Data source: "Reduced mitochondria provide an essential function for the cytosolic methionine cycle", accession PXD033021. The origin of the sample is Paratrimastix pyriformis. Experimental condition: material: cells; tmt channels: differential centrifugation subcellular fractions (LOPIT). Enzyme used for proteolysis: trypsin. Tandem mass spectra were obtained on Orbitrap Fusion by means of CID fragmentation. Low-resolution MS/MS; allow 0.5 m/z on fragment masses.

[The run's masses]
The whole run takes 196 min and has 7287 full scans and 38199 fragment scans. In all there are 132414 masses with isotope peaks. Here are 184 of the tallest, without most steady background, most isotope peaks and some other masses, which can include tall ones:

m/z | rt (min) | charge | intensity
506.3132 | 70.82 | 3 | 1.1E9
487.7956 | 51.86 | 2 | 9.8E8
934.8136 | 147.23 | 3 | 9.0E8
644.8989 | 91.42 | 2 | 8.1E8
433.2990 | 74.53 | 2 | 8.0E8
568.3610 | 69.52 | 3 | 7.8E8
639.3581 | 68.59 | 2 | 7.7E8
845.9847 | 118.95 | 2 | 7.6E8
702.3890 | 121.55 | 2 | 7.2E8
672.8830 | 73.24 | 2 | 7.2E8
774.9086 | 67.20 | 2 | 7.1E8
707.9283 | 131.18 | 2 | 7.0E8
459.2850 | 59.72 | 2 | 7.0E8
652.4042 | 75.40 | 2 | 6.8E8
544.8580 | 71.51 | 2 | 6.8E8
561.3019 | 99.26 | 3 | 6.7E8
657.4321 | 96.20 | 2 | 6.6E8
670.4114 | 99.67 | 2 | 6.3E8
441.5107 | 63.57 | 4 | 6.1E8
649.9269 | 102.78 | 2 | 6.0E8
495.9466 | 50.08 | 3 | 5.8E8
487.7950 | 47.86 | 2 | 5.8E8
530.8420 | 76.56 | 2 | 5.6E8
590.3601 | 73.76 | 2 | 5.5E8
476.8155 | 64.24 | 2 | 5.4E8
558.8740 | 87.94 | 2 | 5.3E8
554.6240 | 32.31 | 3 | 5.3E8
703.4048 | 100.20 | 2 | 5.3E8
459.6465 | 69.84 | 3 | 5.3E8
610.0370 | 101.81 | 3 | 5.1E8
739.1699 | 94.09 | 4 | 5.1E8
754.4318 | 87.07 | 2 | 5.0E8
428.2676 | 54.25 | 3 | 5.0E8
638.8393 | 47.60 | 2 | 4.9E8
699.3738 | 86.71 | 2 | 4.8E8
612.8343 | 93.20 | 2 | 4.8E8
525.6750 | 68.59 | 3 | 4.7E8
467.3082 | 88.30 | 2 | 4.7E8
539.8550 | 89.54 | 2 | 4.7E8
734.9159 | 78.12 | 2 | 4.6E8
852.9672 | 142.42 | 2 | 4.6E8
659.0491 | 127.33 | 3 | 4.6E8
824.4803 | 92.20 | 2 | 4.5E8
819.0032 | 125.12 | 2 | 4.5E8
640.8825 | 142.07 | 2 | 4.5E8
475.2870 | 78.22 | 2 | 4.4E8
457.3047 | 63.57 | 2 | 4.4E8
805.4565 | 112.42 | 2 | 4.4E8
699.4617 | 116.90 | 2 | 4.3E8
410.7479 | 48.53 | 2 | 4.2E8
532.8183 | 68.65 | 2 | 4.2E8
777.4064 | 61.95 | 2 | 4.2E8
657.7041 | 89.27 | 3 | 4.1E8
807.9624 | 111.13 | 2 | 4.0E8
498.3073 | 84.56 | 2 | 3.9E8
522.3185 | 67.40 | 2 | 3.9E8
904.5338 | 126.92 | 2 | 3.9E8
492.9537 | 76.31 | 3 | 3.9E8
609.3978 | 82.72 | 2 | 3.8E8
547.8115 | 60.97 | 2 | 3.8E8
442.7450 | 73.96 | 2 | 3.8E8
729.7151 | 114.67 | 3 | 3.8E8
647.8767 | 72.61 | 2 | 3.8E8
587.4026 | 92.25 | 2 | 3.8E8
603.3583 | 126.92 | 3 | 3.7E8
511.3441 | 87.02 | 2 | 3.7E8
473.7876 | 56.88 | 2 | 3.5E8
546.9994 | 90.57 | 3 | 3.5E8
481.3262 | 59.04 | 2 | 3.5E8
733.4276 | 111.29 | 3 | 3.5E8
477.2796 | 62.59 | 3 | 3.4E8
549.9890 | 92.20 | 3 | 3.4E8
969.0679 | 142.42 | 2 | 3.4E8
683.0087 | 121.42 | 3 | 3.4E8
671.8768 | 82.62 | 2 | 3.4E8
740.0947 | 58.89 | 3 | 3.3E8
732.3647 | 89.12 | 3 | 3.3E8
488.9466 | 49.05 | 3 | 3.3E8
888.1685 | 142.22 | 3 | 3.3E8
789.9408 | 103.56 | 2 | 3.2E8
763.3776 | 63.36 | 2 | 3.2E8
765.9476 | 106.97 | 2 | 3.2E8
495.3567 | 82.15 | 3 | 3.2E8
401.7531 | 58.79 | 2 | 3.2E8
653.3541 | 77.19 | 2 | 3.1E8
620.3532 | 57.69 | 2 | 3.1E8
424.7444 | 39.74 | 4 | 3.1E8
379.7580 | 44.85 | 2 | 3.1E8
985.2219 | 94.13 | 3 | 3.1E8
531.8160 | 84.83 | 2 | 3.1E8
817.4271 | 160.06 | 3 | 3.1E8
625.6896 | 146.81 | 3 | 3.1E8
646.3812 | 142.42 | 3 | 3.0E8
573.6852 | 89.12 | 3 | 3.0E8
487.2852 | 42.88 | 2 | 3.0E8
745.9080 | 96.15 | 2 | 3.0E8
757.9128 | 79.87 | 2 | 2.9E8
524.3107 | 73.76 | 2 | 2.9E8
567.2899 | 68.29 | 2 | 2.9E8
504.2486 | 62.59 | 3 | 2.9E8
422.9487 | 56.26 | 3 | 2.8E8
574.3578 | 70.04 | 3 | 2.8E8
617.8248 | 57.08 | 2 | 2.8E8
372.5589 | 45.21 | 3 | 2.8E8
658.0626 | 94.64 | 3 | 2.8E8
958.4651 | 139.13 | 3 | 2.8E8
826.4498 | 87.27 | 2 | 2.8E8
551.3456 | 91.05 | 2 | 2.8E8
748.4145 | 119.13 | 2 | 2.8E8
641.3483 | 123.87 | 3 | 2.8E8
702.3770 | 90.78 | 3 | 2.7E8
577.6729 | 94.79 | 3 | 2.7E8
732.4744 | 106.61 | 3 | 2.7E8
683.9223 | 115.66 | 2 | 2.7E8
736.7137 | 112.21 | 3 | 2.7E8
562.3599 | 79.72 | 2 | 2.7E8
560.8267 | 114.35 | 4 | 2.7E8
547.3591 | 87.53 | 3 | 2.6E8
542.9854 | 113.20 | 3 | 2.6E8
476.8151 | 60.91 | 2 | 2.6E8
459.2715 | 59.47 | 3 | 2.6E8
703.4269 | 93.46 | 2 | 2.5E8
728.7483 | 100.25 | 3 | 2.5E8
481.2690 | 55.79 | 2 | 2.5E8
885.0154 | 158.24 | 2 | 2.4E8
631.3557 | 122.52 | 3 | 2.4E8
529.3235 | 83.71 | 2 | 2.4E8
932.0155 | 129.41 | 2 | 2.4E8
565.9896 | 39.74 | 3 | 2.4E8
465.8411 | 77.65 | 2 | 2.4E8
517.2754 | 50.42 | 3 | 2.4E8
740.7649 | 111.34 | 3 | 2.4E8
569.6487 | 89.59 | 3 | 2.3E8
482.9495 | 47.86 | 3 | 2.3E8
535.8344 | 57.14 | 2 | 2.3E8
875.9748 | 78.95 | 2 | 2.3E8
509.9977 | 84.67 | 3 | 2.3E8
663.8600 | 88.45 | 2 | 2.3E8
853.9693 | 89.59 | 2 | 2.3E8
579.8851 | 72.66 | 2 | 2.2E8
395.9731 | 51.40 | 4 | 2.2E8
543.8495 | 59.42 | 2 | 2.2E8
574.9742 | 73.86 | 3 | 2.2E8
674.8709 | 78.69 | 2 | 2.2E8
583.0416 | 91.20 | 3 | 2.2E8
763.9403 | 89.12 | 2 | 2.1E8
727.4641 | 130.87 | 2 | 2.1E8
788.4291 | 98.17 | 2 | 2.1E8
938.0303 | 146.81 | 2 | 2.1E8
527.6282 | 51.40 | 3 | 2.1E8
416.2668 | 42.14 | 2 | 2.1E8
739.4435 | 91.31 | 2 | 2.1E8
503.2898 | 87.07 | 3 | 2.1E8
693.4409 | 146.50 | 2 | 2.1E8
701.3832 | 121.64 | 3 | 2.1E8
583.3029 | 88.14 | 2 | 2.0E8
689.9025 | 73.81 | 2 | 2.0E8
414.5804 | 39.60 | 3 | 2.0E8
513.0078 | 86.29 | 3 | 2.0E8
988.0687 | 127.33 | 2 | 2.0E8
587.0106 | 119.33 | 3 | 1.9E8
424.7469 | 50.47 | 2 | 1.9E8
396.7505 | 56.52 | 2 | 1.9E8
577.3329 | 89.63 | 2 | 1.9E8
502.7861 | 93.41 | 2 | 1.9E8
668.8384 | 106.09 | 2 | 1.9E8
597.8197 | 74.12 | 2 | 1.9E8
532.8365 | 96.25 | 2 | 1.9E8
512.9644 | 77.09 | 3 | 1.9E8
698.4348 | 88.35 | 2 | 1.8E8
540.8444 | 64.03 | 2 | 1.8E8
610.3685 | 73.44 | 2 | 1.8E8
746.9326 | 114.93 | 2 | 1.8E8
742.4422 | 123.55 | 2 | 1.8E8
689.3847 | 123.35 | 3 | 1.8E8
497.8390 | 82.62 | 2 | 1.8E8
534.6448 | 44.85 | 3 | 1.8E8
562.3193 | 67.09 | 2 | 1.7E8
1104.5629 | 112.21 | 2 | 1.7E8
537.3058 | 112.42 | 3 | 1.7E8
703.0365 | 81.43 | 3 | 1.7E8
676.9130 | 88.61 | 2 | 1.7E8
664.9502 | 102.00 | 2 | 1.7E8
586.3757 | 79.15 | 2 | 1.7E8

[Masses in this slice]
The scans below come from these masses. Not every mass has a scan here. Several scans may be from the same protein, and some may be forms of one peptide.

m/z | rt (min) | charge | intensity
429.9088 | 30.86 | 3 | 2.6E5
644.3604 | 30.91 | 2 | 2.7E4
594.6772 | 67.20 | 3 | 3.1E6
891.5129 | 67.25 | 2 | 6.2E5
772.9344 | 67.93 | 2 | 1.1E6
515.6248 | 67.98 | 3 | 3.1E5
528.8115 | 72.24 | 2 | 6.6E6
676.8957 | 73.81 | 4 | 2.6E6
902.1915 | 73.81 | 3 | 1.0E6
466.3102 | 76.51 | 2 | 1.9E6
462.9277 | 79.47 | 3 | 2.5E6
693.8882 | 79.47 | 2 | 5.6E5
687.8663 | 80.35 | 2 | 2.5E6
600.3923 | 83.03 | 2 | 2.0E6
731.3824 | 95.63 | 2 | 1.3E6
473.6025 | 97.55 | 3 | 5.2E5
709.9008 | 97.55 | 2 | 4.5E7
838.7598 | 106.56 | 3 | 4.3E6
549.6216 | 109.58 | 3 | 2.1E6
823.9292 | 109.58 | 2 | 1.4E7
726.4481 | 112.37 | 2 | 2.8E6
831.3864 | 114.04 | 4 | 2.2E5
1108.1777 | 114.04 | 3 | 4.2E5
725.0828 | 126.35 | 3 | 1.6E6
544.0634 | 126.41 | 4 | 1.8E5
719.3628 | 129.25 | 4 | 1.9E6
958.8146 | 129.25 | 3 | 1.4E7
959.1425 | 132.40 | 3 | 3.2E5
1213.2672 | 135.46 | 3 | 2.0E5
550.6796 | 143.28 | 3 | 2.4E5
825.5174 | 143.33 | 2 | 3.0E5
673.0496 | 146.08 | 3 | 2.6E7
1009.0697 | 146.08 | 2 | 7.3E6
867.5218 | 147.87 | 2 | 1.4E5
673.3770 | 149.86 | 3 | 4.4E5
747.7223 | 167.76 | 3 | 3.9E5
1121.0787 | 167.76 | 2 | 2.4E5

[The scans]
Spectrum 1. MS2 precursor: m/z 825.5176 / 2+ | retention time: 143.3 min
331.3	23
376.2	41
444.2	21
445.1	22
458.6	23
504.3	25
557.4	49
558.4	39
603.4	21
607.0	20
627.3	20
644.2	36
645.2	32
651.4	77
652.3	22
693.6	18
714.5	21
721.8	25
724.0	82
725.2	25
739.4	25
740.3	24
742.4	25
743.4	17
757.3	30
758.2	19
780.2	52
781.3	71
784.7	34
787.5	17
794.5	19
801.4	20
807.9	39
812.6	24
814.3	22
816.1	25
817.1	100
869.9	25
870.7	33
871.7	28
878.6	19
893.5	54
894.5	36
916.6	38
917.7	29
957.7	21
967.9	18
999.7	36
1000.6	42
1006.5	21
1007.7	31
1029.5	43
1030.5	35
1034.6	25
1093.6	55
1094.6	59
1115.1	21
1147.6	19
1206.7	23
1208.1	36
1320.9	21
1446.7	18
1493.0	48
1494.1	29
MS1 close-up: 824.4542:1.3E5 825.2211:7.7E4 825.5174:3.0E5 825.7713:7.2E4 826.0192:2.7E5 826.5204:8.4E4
Possible identities:
1. (tmt)-TLLSIIEFQK(tmt), very strong
Source protein: Uncharacterized protein (PAPYR_2958, A0ABQ8UVE5)
Explained peaks:
b1	331.3
y1	376.2
b2	444.2
y2	504.3
b3	557.4
b4	644.2
y3	651.4
y3 isotope	652.3
b5-H2O	739.4
b5	757.3
b5 isotope	758.2
y4	780.2
b6	870.7
y5	893.5
y5 isotope	894.5
b7	999.7
y6	1006.5
y7	1093.6
y8	1206.7

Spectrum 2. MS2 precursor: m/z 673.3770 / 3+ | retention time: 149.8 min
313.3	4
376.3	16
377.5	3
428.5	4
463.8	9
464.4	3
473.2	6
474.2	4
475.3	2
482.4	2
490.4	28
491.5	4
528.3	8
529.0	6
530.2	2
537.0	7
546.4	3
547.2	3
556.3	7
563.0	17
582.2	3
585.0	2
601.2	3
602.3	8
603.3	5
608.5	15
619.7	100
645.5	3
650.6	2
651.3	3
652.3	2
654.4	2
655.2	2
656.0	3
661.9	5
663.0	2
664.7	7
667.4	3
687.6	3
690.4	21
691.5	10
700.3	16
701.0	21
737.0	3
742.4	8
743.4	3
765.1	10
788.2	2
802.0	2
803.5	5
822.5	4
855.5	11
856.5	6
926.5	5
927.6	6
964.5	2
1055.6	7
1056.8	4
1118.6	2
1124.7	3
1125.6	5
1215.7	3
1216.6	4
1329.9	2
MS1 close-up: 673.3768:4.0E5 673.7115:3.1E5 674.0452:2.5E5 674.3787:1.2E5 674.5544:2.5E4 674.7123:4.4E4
Possible identities:
1. (tmt)-NIVWIAEC(cam)IAQ(deam)NK(tmt), strong
2. (tmt)-NIVWIAEC(cam)IAQN(deam)K(tmt), very weak
These differ only in where the modification sits.
Source protein: V-type proton ATPase subunit (PAPYR_3653, A0ABQ8UM46)
Explained peaks (best match):
y1	376.3
b6++	463.8
y6++	482.4
y2	490.4
y2 isotope	491.5
b3	556.3
y8++	582.2
y3-NH3	602.3
b8++	608.5
y4	690.4
y4 isotope	691.5
b10++	700.3
b4	742.4
b4 isotope	743.4
b11++	765.1
y5	803.5
b5	855.5
b5 isotope	856.5
b6	926.5
b7	1055.6
b8	1215.7

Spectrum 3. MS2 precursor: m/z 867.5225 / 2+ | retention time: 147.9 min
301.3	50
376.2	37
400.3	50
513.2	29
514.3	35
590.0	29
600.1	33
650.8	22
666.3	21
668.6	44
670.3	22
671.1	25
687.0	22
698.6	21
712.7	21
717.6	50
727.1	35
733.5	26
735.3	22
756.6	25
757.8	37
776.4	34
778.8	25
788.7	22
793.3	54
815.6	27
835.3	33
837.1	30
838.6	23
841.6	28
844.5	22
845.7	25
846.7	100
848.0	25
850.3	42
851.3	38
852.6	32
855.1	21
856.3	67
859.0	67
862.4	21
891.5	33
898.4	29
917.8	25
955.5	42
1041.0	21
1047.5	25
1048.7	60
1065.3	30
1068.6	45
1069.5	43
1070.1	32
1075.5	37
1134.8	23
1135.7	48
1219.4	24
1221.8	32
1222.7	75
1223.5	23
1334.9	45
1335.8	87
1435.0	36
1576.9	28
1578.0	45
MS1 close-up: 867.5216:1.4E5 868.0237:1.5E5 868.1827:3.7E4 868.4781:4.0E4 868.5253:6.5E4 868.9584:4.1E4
Possible identities:
1. (tmt)-AVLSSPLFTSLLTR, strong
Source protein: Uncharacterized protein (PAPYR_8153, A0ABQ8UIE0)
Explained peaks:
b1	301.3
b2	400.3
b3	513.2
y13++	717.6
a6	756.6
precursor-H2O++	859.0
y9	1047.5
y10	1134.8
y11	1221.8
y12	1334.9

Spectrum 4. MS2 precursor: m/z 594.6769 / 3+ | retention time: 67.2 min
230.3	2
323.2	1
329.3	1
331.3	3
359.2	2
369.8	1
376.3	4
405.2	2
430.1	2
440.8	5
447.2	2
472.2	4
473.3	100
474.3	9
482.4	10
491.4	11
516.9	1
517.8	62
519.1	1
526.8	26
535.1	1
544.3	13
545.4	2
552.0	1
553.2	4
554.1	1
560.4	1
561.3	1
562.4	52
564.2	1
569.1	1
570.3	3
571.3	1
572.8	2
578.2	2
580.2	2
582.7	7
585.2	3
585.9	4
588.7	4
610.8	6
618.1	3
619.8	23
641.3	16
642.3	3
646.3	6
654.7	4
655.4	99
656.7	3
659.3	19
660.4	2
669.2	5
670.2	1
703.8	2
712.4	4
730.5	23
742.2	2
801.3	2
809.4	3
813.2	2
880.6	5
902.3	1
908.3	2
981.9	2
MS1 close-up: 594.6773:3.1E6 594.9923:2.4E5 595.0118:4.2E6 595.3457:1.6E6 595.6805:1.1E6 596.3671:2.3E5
Possible identities:
1. (tmt)-TPAAAPAATAADAPK(tmt), very strong
Source protein: Topoisomerase I C-terminal domain-containing protein (PAPYR_2205, A0ABQ8UPT7)
Explained peaks:
b1	331.3
y1-NH3	359.2
y1	376.3
b7++	405.2
b8++	440.8
y2	473.3
y2 isotope	474.3
b9-H2O++	482.4
b9++	491.4
b10-H2O++	517.8
b10++	526.8
y3	544.3
y3 isotope	545.4
b11++	562.4
b4	570.3
b4 isotope	571.3
b12-H2O++	610.8
b12++	619.8
b5	641.3
b13-H2O++	646.3
b13++	655.4
y4	659.3
y4 isotope	660.4
y5-H2O	712.4
y5	730.5
b7	809.4
b8	880.6

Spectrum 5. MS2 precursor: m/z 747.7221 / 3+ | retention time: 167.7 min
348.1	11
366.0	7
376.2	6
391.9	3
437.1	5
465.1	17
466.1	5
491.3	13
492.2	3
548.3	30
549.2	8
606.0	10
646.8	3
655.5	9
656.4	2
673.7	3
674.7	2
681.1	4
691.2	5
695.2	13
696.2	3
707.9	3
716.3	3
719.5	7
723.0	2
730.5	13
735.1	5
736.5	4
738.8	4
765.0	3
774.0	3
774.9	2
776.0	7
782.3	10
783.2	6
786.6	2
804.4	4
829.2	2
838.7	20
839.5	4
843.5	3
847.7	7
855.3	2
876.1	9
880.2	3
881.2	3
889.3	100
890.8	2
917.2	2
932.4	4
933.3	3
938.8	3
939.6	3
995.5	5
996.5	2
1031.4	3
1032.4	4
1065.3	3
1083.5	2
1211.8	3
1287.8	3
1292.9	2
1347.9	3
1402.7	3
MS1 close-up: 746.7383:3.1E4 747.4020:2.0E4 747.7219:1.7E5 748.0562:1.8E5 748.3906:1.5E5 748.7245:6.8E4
Possible identities:
1. DSYVPELGAVSDILSFGDK(tmt), very strong
Source protein: Uncharacterized protein (PAPYR_2958, A0ABQ8UVE5)
Explained peaks:
b3-H2O or y4++	348.1
b3	366.0
y1	376.2
b4	465.1
b4 isotope	466.1
y2	491.3
y2 isotope	492.2
y3	548.3
y3 isotope	549.2
y9++	606.0
y10++	655.5
b13++	673.7
b6	691.2
y4	695.2
y4 isotope	696.2
y12++	719.5
b14++	730.5
b15++	774.0
y13++	776.0
y5	782.3
y5 isotope	783.2
b7	804.4
b17++	876.1
y15++	889.3
b9	932.4
b10	1031.4

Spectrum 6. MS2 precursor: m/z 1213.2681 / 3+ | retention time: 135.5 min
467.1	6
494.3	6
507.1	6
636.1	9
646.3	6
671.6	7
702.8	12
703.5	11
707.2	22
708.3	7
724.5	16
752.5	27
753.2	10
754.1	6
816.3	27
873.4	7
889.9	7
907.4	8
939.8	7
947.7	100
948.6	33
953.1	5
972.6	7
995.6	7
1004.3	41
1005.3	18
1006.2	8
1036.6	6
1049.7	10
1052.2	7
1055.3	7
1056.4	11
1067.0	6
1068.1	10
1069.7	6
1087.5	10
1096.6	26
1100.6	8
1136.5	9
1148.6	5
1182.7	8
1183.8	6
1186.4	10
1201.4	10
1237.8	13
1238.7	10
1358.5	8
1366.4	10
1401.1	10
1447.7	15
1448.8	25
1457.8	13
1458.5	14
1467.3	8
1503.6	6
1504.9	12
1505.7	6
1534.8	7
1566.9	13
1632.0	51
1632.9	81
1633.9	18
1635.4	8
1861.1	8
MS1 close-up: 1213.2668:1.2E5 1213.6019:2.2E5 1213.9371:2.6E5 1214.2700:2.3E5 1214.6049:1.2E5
Possible identities:
1. (tmt)-VHLM(ox)NTDYANVFQDLPSPLTTQSIAEAC(cam)TR, very strong
Source protein: V-type proton ATPase subunit (PAPYR_3653, A0ABQ8UM46)
Explained peaks:
y4	507.1
y5	636.1
b10++	702.8
y6	707.2
y6 isotope	708.3
y13++	724.5
b11++	752.5
y15++	816.3
b13++	889.9
y8	907.4
b14++	947.7
b15++	1004.3
b7	1056.4
y19++	1068.1
b17-H2O++ or b17-NH3++	1087.5
y10	1136.5
b19++ or y22-H2O++	1201.4
y11	1237.8
y11 isotope	1238.7
b22++	1366.4
b23-H2O++ or b23-NH3++	1401.1
y13	1447.7
y14	1534.8
y15	1632.0
b12-H2O	1632.9
b12-H2O isotope	1633.9

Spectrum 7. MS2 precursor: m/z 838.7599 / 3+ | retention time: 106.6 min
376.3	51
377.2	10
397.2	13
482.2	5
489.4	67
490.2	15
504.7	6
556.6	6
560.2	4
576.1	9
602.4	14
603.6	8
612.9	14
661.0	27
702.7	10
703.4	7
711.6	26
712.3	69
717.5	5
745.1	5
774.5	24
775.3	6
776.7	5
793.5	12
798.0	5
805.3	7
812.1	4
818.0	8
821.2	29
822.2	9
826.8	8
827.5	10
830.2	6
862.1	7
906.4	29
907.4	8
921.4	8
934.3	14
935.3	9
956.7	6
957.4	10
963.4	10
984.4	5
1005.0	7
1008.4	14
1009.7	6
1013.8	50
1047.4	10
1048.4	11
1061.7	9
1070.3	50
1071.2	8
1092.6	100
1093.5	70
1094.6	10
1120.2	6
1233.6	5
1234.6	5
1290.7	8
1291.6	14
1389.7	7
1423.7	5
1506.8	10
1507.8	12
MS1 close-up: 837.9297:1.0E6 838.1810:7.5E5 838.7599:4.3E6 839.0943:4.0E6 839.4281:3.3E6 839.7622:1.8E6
Possible identities:
1. (tmt)-FC(cam)QQLGEPTSESM(ox)GDILK(tmt), very strong
Source protein: V-type proton ATPase subunit (PAPYR_3653, A0ABQ8UM46)
Explained peaks:
y1	376.3
b4++	397.2
y2	489.4
y2 isotope	490.2
y7++	504.7
y3	602.4
y9++	612.9
y11++	712.3
y4	717.5
y5	774.5
y12++	776.7
b4	793.5
b5	906.4
b5 isotope	907.4
y6	921.4
b15++	957.4
b6	963.4
b16++	1013.8
b17++	1070.3
b7	1092.6
b7 isotope	1093.5
b9	1290.7
b11	1506.8
b11 isotope	1507.8

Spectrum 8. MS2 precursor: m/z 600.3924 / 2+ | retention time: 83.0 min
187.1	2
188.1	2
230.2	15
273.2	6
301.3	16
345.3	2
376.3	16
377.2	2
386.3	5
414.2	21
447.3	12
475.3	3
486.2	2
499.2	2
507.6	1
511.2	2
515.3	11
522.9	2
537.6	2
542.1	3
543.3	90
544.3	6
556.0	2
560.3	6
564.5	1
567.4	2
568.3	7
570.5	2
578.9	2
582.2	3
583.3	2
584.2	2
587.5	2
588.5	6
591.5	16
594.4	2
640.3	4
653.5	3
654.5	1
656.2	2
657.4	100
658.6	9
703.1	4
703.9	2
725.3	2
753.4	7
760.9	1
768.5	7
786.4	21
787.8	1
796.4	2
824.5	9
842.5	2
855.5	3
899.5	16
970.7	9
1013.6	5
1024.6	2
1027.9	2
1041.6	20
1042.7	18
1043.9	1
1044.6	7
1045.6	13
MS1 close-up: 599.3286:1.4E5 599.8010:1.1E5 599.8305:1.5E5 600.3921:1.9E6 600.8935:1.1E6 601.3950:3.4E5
Possible identities:
1. (tmt)-ALEPLAK(tmt), very strong
Source protein: V-type proton ATPase subunit (PAPYR_3653, A0ABQ8UM46)
Explained peaks:
a1	273.2
b1	301.3
y1	376.3
y1 isotope	377.2
a2	386.3
b2	414.2
y2	447.3
a3	515.3
b3	543.3
b3 isotope	544.3
y3	560.3
precursor-H2O++	591.5
y4	657.4
y4 isotope	658.6
b5	753.4
y5-H2O	768.5
y5	786.4
b6	824.5
y6	899.5

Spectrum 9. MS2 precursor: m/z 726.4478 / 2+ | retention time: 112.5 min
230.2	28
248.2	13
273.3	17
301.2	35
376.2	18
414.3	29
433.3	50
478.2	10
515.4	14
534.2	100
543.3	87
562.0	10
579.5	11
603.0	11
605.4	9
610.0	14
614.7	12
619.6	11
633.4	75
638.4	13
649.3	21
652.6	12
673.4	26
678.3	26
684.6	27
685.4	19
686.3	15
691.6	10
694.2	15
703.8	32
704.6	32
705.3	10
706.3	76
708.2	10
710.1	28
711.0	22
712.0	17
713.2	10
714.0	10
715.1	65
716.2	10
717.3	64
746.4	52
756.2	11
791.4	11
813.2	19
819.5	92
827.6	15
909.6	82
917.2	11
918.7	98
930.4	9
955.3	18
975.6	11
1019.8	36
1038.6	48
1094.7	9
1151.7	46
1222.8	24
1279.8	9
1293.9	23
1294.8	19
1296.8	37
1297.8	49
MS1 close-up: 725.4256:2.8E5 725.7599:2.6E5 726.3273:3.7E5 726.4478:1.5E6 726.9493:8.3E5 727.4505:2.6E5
Possible identities:
1. (tmt)-ALEYLVTGK(tmt), very strong
Source protein: E3 ubiquitin-protein ligase HECTD1 (PAPYR_6347, A0ABQ8UI26)
Explained peaks:
a1	273.3
b1	301.2
y1	376.2
b2	414.3
y2	433.3
a3	515.4
y3	534.2
b3	543.3
y4	633.4
b4	706.3
precursor-H2O++	717.3
y5	746.4
b5	819.5
y6	909.6
y7	1038.6
y8	1151.7

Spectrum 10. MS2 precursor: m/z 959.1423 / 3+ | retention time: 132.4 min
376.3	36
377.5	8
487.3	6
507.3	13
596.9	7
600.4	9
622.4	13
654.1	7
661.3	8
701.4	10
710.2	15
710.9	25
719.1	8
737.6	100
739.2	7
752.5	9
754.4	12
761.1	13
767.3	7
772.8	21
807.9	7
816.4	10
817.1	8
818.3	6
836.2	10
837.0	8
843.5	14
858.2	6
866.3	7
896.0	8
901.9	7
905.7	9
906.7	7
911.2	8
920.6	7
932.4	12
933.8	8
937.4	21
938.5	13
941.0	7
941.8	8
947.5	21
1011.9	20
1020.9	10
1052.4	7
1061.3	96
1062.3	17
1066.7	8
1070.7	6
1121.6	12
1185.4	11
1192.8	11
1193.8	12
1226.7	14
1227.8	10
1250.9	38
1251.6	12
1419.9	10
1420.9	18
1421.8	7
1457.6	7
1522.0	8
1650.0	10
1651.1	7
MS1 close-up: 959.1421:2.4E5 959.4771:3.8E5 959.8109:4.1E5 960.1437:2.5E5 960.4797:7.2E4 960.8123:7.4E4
Possible identities:
1. (tmt)-SGLLTAADYAN(deam)LTQC(cam)ETVDDMK(tmt), moderate
2. (tmt)-SGLLTAADYANLTQ(deam)C(cam)ETVDDMK(tmt), very weak
These differ only in where the modification sits.
Source protein: V-type proton ATPase subunit (PAPYR_3653, A0ABQ8UM46)
Explained peaks (best match):
y1	376.3
y1 isotope	377.5
b3	487.3
y2	507.3
b4	600.4
y3	622.4
b5	701.4
b12++	710.9
y4	737.6
b13-H2O++	752.5
b6-H2O	754.4
b6	772.8
b14-H2O++	816.4
b7	843.5
b15++	905.7
y6-NH3	920.6
y6	937.4
y6 isotope	938.5
b17++	1020.9
y16++	1052.4
b18-H2O++	1061.3
y7	1066.7
b9	1121.6
b20++	1185.4
b10	1192.8
y8	1226.7
y8 isotope	1227.8
b21++	1250.9
y20++	1251.6
b12	1420.9
b12 isotope	1421.8
b13	1522.0
b14	1650.0
b14 isotope	1651.1

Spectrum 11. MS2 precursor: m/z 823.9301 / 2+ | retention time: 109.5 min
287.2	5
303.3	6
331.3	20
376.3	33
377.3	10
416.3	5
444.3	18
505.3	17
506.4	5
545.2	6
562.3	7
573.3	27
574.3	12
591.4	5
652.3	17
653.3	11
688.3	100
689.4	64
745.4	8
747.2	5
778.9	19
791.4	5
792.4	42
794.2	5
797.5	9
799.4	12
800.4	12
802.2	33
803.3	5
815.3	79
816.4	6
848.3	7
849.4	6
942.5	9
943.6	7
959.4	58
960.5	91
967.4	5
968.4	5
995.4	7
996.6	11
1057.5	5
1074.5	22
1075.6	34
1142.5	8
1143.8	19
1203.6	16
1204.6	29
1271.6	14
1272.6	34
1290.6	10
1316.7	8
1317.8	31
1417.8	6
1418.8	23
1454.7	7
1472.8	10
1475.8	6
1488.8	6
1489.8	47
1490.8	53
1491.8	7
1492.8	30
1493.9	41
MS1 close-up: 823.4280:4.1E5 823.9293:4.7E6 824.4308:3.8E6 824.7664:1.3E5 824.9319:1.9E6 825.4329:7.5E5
Possible identities:
1. (tmt)-TIEDC(cam)FFEK(tmt), very strong
Source protein: V-type proton ATPase subunit (PAPYR_3653, A0ABQ8UM46)
Explained peaks:
a1	303.3
b1	331.3
y1	376.3
y1 isotope	377.3
a2	416.3
b2	444.3
y2	505.3
y2 isotope	506.4
a3	545.2
b3	573.3
b3 isotope	574.3
y3	652.3
b4	688.3
y4	799.4
precursor-H2O++	815.3
b5	848.3
y5-NH3	942.5
y5	959.4
a6	967.4
b6	995.4
y6-NH3	1057.5
y6	1074.5
b7	1142.5
y7	1203.6
b8	1271.6
y8	1316.7

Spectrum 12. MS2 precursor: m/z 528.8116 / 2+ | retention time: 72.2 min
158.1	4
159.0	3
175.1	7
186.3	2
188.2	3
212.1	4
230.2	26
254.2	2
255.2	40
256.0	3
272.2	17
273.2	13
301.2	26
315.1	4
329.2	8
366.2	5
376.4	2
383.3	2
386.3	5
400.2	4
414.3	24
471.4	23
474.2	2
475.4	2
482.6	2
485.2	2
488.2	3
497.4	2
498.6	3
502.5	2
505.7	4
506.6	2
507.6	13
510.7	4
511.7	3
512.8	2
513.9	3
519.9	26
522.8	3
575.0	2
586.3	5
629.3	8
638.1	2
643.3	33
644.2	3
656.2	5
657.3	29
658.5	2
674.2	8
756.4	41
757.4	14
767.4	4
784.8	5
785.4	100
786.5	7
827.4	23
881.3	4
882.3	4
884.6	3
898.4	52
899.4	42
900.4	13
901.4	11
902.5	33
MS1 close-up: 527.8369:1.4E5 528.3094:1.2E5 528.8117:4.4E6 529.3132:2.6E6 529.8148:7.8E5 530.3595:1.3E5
Possible identities:
1. (tmt)-ALGWQPR, very strong
Source protein: CAAX prenyl protease (PAPYR_438, A0ABQ8UZI0)
Explained peaks:
y1-NH3	158.1
y1	175.1
y2-H2O	254.2
y2-NH3	255.2
y2	272.2
b1	301.2
a2	386.3
y3	400.2
b2	414.3
b3	471.4
precursor-H2O++	519.9
y4	586.3
y5	643.3
y5 isotope	644.2
b4	657.3
b4 isotope	658.5
y6	756.4
y6 isotope	757.4
b5-H2O	767.4
b5	785.4
b5 isotope	786.5

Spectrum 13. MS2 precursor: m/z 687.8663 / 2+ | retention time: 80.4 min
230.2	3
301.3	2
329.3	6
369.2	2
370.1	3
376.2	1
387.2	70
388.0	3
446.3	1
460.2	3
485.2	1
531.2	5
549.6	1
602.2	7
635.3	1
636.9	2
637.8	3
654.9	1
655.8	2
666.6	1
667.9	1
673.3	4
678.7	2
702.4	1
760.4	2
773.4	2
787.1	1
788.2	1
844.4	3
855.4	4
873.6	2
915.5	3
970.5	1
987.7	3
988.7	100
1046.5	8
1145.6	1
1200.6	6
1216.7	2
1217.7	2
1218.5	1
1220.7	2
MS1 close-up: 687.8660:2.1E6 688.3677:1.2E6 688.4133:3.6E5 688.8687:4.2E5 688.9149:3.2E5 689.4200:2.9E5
Possible identities:
1. (tmt)-VMAAASIDPDR, very strong
Source protein: CAAX prenyl protease (PAPYR_438, A0ABQ8UZI0)
Explained peaks:
b1	329.3
y3-NH3	370.1
y3	387.2
y3 isotope	388.0
b2	460.2
b3	531.2
b4	602.2
b5	673.3
b6	760.4
y7	773.4
y8	844.4
b7-H2O	855.4
y9	915.5
b8	988.7
y10	1046.5
b10	1200.6

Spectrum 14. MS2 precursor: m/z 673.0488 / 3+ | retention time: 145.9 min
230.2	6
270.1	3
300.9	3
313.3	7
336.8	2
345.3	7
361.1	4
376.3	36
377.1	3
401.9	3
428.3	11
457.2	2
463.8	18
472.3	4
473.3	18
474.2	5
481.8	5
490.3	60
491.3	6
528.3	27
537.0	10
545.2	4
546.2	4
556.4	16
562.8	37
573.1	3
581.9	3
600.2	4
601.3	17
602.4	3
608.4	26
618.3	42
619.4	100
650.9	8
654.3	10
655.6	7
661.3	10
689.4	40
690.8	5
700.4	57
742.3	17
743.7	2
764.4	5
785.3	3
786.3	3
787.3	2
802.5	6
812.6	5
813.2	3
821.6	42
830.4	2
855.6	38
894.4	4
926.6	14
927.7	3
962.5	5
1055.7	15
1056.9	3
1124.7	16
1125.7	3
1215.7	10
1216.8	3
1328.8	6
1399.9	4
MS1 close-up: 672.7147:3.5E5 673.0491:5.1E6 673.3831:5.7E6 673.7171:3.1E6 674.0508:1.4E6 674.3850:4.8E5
Relative to scan 2, this peptide measures about 0.98 Da lighter. Recurring here: scan 2's b6++, b7, b8, b8++, b10++, y1, y2 and y8++.
Possible identities:
1. (tmt)-NIVWIAEC(cam)IAQNK(tmt), very strong
Source protein: V-type proton ATPase subunit (PAPYR_3653, A0ABQ8UM46)
Explained peaks:
y4++	345.3
y1	376.3
y1 isotope	377.1
y5++	401.9
b5++	428.3
b2	457.2
b6++	463.8
y2-H2O	472.3
y2-NH3 or y6-NH3++	473.3
y6++	481.8
y2	490.3
y2 isotope	491.3
b7++ or a3	528.3
b3	556.4
y8++	581.9
y3-NH3	601.3
y3-NH3 isotope	602.4
b8++	608.4
y3	618.3
y4	689.4
b10++	700.4
b4	742.3
b11++	764.4
y5	802.5
b12-H2O++	812.6
b12++	821.6
b5	855.6
b6	926.6
b6 isotope	927.7
y6	962.5
b7	1055.7
b7 isotope	1056.9
b8	1215.7
b8 isotope	1216.8
b9	1328.8
b10	1399.9

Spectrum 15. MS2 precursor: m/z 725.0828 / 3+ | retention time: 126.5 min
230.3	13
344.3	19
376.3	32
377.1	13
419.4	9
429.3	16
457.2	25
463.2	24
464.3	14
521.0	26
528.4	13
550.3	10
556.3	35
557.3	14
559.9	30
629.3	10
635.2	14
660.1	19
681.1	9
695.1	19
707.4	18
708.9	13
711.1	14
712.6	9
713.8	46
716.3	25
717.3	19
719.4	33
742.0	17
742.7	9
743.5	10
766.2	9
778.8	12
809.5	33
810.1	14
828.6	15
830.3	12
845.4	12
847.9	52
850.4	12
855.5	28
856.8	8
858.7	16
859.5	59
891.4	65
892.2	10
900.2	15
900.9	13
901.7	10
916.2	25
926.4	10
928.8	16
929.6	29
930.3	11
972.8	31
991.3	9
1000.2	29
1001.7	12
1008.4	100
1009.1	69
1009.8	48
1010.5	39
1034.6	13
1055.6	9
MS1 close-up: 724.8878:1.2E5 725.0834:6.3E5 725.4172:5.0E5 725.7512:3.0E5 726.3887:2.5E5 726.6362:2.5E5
Relative to scan 14, the neutral mass is about 156.10 Da heavier. The peaks in common include that scan's b2, b3, b5, b6 and b7. Moved by the same mass, divided by the ion's charge: scan 14's y4 to 845.4 (y5 here), y6++ to 559.9 (y7++ here), y8++ to 660.1 (y9++ here).
Possible identities:
1. (tmt)-NIVWIAEC(cam)IAQNK(tmt)R, strong
Source protein: V-type proton ATPase subunit (PAPYR_3653, A0ABQ8UM46)
Explained peaks:
b1	344.3
a2	429.3
b2	457.2
b7++ or a3	528.4
b3	556.3
b3 isotope	557.3
y7++	559.9
y9++	660.1
y10++	716.3
precursor-H2O+++	719.4
y11++	809.5
y5	845.4
b5	855.5
y12++	859.5
b6	926.4
b13++	1000.2
b7	1055.6

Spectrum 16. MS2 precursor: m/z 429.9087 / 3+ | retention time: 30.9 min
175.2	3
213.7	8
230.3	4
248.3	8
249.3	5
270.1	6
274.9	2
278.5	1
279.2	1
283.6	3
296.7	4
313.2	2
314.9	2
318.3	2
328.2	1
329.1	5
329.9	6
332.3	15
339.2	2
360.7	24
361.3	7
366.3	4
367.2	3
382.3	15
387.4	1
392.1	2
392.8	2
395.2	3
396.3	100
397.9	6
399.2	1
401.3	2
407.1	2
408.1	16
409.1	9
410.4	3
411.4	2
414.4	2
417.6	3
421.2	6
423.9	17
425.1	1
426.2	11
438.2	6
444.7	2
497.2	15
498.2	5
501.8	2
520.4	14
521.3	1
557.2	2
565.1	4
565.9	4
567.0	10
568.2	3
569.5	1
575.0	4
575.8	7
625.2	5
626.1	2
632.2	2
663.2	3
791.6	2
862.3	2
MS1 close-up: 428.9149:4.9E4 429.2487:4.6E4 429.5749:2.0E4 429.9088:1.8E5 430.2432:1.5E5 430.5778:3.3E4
Possible identities:
1. (tmt)-HAPGAGAAPPGR, very strong
Source protein: C3H1-type domain-containing protein (PAPYR_9782, A0ABQ8UD84)
Explained peaks:
y7++	313.2
y3	329.1
b5++	332.3
b6++	360.7
b7++	396.3
y4-H2O	408.1
precursor-H2O+++	423.9
y4	426.2
b2	438.2
y5	497.2
y5 isotope	498.2
b11++	557.2
y7	625.2
y7 isotope	626.1
b5	663.2
b8	862.3

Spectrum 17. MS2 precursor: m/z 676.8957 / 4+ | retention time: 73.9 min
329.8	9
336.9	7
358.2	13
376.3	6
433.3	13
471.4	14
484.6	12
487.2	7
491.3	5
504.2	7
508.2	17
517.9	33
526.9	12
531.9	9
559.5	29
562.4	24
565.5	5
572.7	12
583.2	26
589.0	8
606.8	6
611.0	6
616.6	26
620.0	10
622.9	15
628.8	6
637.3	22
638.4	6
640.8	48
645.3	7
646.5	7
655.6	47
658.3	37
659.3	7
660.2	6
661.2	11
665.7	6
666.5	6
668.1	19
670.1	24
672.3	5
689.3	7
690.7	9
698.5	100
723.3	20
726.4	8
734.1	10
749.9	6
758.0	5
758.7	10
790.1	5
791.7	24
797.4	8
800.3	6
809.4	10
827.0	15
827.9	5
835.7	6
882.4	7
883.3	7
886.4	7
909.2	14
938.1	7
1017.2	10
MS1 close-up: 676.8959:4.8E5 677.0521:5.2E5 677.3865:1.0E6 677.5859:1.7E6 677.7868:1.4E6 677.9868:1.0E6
Relative to scan 4, this peptide measures about 922.54 Da heavier. The peaks in common include scan 4's b7, b11++, b12++, b13++ and y1.
Possible identities:
1. (tmt)-TPAAAPAATAADAPK(tmt)PATPAAGK(tmt), strong
Source protein: Topoisomerase I C-terminal domain-containing protein (PAPYR_2205, A0ABQ8UPT7)
Explained peaks:
y1-H2O	358.2
y1	376.3
y2	433.3
a3 or y8++	471.4
y3	504.2
b11++	562.4
b12++	620.0
b13++	655.6
y5	672.3
y10++	698.5
y11++	734.1
y12++	791.7
b7	809.4
y13++	827.0
b18++	1017.2

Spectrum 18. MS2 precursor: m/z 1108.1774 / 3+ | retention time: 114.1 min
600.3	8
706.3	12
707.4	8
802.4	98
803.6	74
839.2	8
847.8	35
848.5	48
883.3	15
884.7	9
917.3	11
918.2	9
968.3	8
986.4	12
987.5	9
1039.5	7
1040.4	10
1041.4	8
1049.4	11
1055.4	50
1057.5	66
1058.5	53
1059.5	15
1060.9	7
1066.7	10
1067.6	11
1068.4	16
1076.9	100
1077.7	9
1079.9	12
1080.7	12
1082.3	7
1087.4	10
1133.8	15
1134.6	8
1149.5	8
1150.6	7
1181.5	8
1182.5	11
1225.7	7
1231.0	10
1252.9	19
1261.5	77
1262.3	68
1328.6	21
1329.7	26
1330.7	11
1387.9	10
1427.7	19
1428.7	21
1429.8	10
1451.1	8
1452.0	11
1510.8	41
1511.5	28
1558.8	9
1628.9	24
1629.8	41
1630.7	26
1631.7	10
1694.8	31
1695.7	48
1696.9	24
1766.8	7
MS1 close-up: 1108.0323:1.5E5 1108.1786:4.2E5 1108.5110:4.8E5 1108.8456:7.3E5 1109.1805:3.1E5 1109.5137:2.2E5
Possible identities:
1. (tmt)-GLAESDPSAPATC(cam)AAPGIVFTYDHDMDER, strong
Source protein: E3 ubiquitin-protein ligase HECTD1 (PAPYR_6347, A0ABQ8UI26)
Explained peaks:
b4	600.3
y6	802.4
y14++	847.8
y15++ or b17-H2O++	883.3
y7	917.3
b8	986.4
b8 isotope	987.5
b9-H2O	1039.5
y18++	1049.4
b9	1057.5
b9 isotope	1058.5
y20++	1133.8
y9	1181.5
b11	1225.7
y23++ or b23++	1261.5
y10	1328.6
b24++	1329.7
y11	1427.7
y11 isotope	1428.7
b15	1628.9
y14	1694.8

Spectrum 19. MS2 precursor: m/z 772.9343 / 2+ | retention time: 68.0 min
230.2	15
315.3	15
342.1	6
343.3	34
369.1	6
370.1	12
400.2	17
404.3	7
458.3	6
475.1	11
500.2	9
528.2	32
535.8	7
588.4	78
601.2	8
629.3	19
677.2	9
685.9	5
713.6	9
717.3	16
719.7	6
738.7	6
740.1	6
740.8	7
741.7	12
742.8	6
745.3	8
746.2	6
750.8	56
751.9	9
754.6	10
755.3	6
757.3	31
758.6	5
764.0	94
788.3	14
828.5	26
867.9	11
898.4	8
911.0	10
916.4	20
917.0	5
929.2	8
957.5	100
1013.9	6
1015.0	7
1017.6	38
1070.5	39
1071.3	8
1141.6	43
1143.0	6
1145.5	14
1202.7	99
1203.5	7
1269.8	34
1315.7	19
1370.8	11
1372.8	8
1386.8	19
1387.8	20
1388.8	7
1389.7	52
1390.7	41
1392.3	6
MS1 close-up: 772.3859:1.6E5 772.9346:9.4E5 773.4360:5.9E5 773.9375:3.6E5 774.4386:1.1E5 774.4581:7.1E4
Possible identities:
1. (tmt)-LGQTQAELAQTR, very strong
Source protein: E3 ubiquitin-protein ligase HECTD1 (PAPYR_6347, A0ABQ8UI26)
Explained peaks:
a1	315.3
b1	343.3
b2	400.2
y3	404.3
y4-NH3	458.3
y4	475.1
a3 or y9-H2O++	500.2
b3	528.2
y5	588.4
b4	629.3
y6	717.3
b5	757.3
precursor-H2O++	764.0
y7	788.3
b6	828.5
y8-H2O	898.4
y8	916.4
b7	957.5
y9	1017.6
b8	1070.5
b8 isotope	1071.3
b9	1141.6
y10	1145.5
y11	1202.7
y11 isotope	1203.5
b10	1269.8
b11	1370.8

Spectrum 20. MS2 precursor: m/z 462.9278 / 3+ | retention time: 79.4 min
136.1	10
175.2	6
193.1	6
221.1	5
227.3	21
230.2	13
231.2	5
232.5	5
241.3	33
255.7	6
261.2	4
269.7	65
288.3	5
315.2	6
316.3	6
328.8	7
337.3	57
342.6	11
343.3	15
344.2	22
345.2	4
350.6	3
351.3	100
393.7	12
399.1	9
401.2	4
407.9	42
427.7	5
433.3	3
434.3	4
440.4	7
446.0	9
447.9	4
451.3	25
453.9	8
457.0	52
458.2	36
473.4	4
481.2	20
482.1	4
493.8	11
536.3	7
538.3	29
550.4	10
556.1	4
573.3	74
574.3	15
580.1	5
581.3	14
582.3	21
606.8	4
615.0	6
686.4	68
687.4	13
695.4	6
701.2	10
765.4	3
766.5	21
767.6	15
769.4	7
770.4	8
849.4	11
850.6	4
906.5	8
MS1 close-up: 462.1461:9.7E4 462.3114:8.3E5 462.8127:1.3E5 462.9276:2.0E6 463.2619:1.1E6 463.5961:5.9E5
Possible identities:
1. (tmt)-NHGYLDGLLR, very strong
Source protein: V-type proton ATPase subunit (PAPYR_3653, A0ABQ8UM46)
Explained peaks:
imm. Y	136.1
y1	175.2
b2++	241.3
b3++	269.7
y2	288.3
b1	344.2
b4++	351.3
y3	401.2
b5++	407.9
y8++	453.9
precursor-H2O+++	457.0
y4	458.2
b2	481.2
b2 isotope	482.1
b7++	493.8
b3	538.3
b8++	550.4
y5	573.3
y5 isotope	574.3
b9++	606.8
y6	686.4
y6 isotope	687.4
b4	701.2
y7	849.4
y7 isotope	850.6
y8	906.5

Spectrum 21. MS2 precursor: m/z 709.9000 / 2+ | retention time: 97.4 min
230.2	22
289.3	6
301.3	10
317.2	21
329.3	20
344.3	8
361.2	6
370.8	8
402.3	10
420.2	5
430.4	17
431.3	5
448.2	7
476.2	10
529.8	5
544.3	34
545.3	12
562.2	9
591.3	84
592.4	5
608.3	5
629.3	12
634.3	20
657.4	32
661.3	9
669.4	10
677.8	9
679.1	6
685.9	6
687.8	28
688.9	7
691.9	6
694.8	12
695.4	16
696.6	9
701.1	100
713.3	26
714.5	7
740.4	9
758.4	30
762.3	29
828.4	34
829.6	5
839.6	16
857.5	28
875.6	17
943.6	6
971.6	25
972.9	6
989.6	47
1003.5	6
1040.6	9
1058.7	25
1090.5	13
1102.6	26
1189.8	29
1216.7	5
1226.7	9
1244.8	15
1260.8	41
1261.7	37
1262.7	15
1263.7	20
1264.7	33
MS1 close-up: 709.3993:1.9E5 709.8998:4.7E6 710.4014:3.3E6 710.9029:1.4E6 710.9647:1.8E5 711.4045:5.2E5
Possible identities:
1. (tmt)-SINITVNSWR, very strong
Source protein: V-type proton ATPase subunit (PAPYR_3653, A0ABQ8UM46)
Explained peaks:
a1	289.3
b1	317.2
y2	361.2
a2	402.3
b2	430.4
y3	448.2
b3	544.3
y4	562.2
b4	657.4
y5	661.3
precursor-H2O++	701.1
b5-H2O	740.4
b5	758.4
y6	762.3
b6	857.5
y7	875.6
a7	943.6
b7	971.6
y8	989.6
b8-H2O	1040.6
b8	1058.7
y9	1102.6
a9	1216.7
b9-H2O	1226.7
b9	1244.8

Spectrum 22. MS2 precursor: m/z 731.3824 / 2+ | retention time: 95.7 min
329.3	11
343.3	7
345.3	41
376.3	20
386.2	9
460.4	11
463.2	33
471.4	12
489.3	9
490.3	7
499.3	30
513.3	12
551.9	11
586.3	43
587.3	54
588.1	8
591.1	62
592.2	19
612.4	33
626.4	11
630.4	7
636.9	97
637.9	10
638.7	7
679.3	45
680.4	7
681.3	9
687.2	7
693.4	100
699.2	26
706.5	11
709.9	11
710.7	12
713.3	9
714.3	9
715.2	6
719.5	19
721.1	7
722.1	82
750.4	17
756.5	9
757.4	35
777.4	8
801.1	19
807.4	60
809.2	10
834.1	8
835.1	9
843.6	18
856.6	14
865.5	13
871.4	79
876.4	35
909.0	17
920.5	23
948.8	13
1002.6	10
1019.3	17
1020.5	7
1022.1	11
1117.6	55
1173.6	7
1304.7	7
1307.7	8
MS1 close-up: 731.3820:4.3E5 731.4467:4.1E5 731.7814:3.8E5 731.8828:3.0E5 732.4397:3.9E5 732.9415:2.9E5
Possible identities:
1. (tmt)-LQDAVDMDGLR, very strong
Source protein: V-type proton ATPase subunit (PAPYR_3653, A0ABQ8UM46)
Explained peaks:
b1	343.3
y3	345.3
b2	471.4
b3	586.3
y5	591.1
y5 isotope	592.2
precursor-H2O++	722.1
b5	756.5
b6	871.4
y8	876.4
b7	1002.6
b8	1117.6

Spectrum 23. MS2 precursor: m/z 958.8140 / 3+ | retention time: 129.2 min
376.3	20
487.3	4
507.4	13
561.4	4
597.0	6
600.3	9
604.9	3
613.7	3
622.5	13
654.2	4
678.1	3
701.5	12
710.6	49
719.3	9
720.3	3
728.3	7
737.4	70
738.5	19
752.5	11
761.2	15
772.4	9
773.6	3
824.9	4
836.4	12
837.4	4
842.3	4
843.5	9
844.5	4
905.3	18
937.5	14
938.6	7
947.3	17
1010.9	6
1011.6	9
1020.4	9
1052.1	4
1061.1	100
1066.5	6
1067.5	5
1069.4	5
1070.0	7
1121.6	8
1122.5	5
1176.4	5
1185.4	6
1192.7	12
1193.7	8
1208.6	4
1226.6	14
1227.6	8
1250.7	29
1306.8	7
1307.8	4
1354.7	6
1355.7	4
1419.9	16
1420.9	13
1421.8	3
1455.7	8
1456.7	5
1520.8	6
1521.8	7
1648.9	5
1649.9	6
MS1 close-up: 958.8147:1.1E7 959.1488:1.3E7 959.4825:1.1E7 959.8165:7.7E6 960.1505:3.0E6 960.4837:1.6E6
Possible identities:
1. (tmt)-SGLLTAADYANLTQC(cam)ETVDDMK(tmt), very strong
Source protein: V-type proton ATPase subunit (PAPYR_3653, A0ABQ8UM46)
Explained peaks:
y1	376.3
b3	487.3
y2	507.4
b4	600.3
y3	622.5
b5	701.5
b12++	710.6
y4-H2O	719.3
y10++	728.3
y4	737.4
y4 isotope	738.5
b13++	761.2
b6	772.4
b6 isotope	773.6
b14++	824.9
y5	836.4
y5 isotope	837.4
b7	843.5
b7 isotope	844.5
b15++	905.3
y6	937.5
y6 isotope	938.6
b17++	1020.4
y16++	1052.1
y7	1066.5
y7 isotope	1067.5
b9	1121.6
b9 isotope	1122.5
b10	1192.7
b10 isotope	1193.7
y8-H2O	1208.6
y8	1226.6
y8 isotope	1227.6
b11	1306.8
b11 isotope	1307.8
y9	1354.7
y9 isotope	1355.7
b12	1419.9
b12 isotope	1420.9
y10	1455.7
y10 isotope	1456.7
b13	1520.8
b13 isotope	1521.8
b14	1648.9
b14 isotope	1649.9

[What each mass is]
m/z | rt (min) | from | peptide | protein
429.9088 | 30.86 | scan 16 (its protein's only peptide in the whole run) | (tmt)-HAPGAGAAPPGR | C3H1-type domain-containing protein (A0ABQ8UD84) (rests on one peptide)
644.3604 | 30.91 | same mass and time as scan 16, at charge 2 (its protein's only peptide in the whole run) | (tmt)-HAPGAGAAPPGR | C3H1-type domain-containing protein (A0ABQ8UD84) (rests on one peptide)
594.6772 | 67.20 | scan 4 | (tmt)-TPAAAPAATAADAPK(tmt) | Topoisomerase I C-terminal domain-containing protein (A0ABQ8UPT7)
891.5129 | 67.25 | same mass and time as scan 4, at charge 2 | (tmt)-TPAAAPAATAADAPK(tmt) | Topoisomerase I C-terminal domain-containing protein (A0ABQ8UPT7)
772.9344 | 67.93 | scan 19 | (tmt)-LGQTQAELAQTR | E3 ubiquitin-protein ligase HECTD1 (A0ABQ8UI26)
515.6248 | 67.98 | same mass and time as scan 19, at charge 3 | (tmt)-LGQTQAELAQTR | E3 ubiquitin-protein ligase HECTD1 (A0ABQ8UI26)
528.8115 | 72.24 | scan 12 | (tmt)-ALGWQPR | CAAX prenyl protease (A0ABQ8UZI0)
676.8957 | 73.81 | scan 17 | (tmt)-TPAAAPAATAADAPK(tmt)PATPAAGK(tmt) | Topoisomerase I C-terminal domain-containing protein (A0ABQ8UPT7)
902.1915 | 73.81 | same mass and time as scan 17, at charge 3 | (tmt)-TPAAAPAATAADAPK(tmt)PATPAAGK(tmt) | Topoisomerase I C-terminal domain-containing protein (A0ABQ8UPT7)
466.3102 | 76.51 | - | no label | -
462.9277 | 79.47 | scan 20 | (tmt)-NHGYLDGLLR | V-type proton ATPase subunit (A0ABQ8UM46)
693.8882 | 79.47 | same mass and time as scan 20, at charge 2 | (tmt)-NHGYLDGLLR | V-type proton ATPase subunit (A0ABQ8UM46)
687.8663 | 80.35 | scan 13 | (tmt)-VMAAASIDPDR | CAAX prenyl protease (A0ABQ8UZI0)
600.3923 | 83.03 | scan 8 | (tmt)-ALEPLAK(tmt) | V-type proton ATPase subunit (A0ABQ8UM46)
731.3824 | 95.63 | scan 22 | (tmt)-LQDAVDMDGLR | V-type proton ATPase subunit (A0ABQ8UM46)
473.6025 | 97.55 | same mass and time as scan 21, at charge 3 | (tmt)-SINITVNSWR | V-type proton ATPase subunit (A0ABQ8UM46)
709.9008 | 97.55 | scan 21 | (tmt)-SINITVNSWR | V-type proton ATPase subunit (A0ABQ8UM46)
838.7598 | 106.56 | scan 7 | (tmt)-FC(cam)QQLGEPTSESM(ox)GDILK(tmt) | V-type proton ATPase subunit (A0ABQ8UM46)
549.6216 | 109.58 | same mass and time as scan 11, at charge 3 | (tmt)-TIEDC(cam)FFEK(tmt) | V-type proton ATPase subunit (A0ABQ8UM46)
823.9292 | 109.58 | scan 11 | (tmt)-TIEDC(cam)FFEK(tmt) | V-type proton ATPase subunit (A0ABQ8UM46)
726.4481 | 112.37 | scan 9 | (tmt)-ALEYLVTGK(tmt) | E3 ubiquitin-protein ligase HECTD1 (A0ABQ8UI26)
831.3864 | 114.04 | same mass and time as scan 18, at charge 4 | (tmt)-GLAESDPSAPATC(cam)AAPGIVFTYDHDMDER | E3 ubiquitin-protein ligase HECTD1 (A0ABQ8UI26)
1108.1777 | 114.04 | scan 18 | (tmt)-GLAESDPSAPATC(cam)AAPGIVFTYDHDMDER | E3 ubiquitin-protein ligase HECTD1 (A0ABQ8UI26)
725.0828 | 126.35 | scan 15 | (tmt)-NIVWIAEC(cam)IAQNK(tmt)R | V-type proton ATPase subunit (A0ABQ8UM46)
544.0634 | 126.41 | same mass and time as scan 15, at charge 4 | (tmt)-NIVWIAEC(cam)IAQNK(tmt)R | V-type proton ATPase subunit (A0ABQ8UM46)
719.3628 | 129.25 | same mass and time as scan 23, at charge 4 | (tmt)-SGLLTAADYANLTQC(cam)ETVDDMK(tmt) | V-type proton ATPase subunit (A0ABQ8UM46)
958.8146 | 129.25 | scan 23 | (tmt)-SGLLTAADYANLTQC(cam)ETVDDMK(tmt) | V-type proton ATPase subunit (A0ABQ8UM46)
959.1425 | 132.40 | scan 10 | (tmt)-SGLLTAADYAN(deam)LTQC(cam)ETVDDMK(tmt) (site uncertain) | V-type proton ATPase subunit (A0ABQ8UM46)
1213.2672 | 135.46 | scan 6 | (tmt)-VHLM(ox)NTDYANVFQDLPSPLTTQSIAEAC(cam)TR | V-type proton ATPase subunit (A0ABQ8UM46)
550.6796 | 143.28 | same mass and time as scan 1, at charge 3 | (tmt)-TLLSIIEFQK(tmt) | Uncharacterized protein (A0ABQ8UVE5)
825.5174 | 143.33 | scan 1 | (tmt)-TLLSIIEFQK(tmt) | Uncharacterized protein (A0ABQ8UVE5)
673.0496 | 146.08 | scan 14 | (tmt)-NIVWIAEC(cam)IAQNK(tmt) | V-type proton ATPase subunit (A0ABQ8UM46)
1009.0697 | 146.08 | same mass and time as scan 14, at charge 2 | (tmt)-NIVWIAEC(cam)IAQNK(tmt) | V-type proton ATPase subunit (A0ABQ8UM46)
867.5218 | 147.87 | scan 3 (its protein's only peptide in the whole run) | (tmt)-AVLSSPLFTSLLTR | Uncharacterized protein (A0ABQ8UIE0) (rests on one peptide)
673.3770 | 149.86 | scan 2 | (tmt)-NIVWIAEC(cam)IAQ(deam)NK(tmt) (site uncertain) | V-type proton ATPase subunit (A0ABQ8UM46)
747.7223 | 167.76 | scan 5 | DSYVPELGAVSDILSFGDK(tmt) | Uncharacterized protein (A0ABQ8UVE5)
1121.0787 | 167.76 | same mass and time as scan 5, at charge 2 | DSYVPELGAVSDILSFGDK(tmt) | Uncharacterized protein (A0ABQ8UVE5)

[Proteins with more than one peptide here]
- Scans 1 and 5: 2 peptides of Uncharacterized protein (PAPYR_2958, A0ABQ8UVE5). These scans cover residues 197-215 and 368-377 of its 502 residues.
- Scans 2, 6, 7, 8, 10, 11, 14, 15, 20, 21, 22 and 23: 10 peptides of V-type proton ATPase subunit (PAPYR_3653, A0ABQ8UM46). These scans cover residues 7-16, 20-71, 84-90, 198-215, 222-231, 297-307, 330-338 and 369-382 of its 392 residues.
- Scans 4 and 17: 2 peptides of Topoisomerase I C-terminal domain-containing protein (PAPYR_2205, A0ABQ8UPT7). These scans cover residues 31-53 of its 305 residues.
- Scans 9, 18 and 19: 3 peptides of E3 ubiquitin-protein ligase HECTD1 (PAPYR_6347, A0ABQ8UI26). These scans cover residues 21-29, 222-233 and 378-406 of its 574 residues.
- Scans 12 and 13: 2 peptides of CAAX prenyl protease (PAPYR_438, A0ABQ8UZI0). These scans cover residues 106-116 and 420-426 of its 467 residues.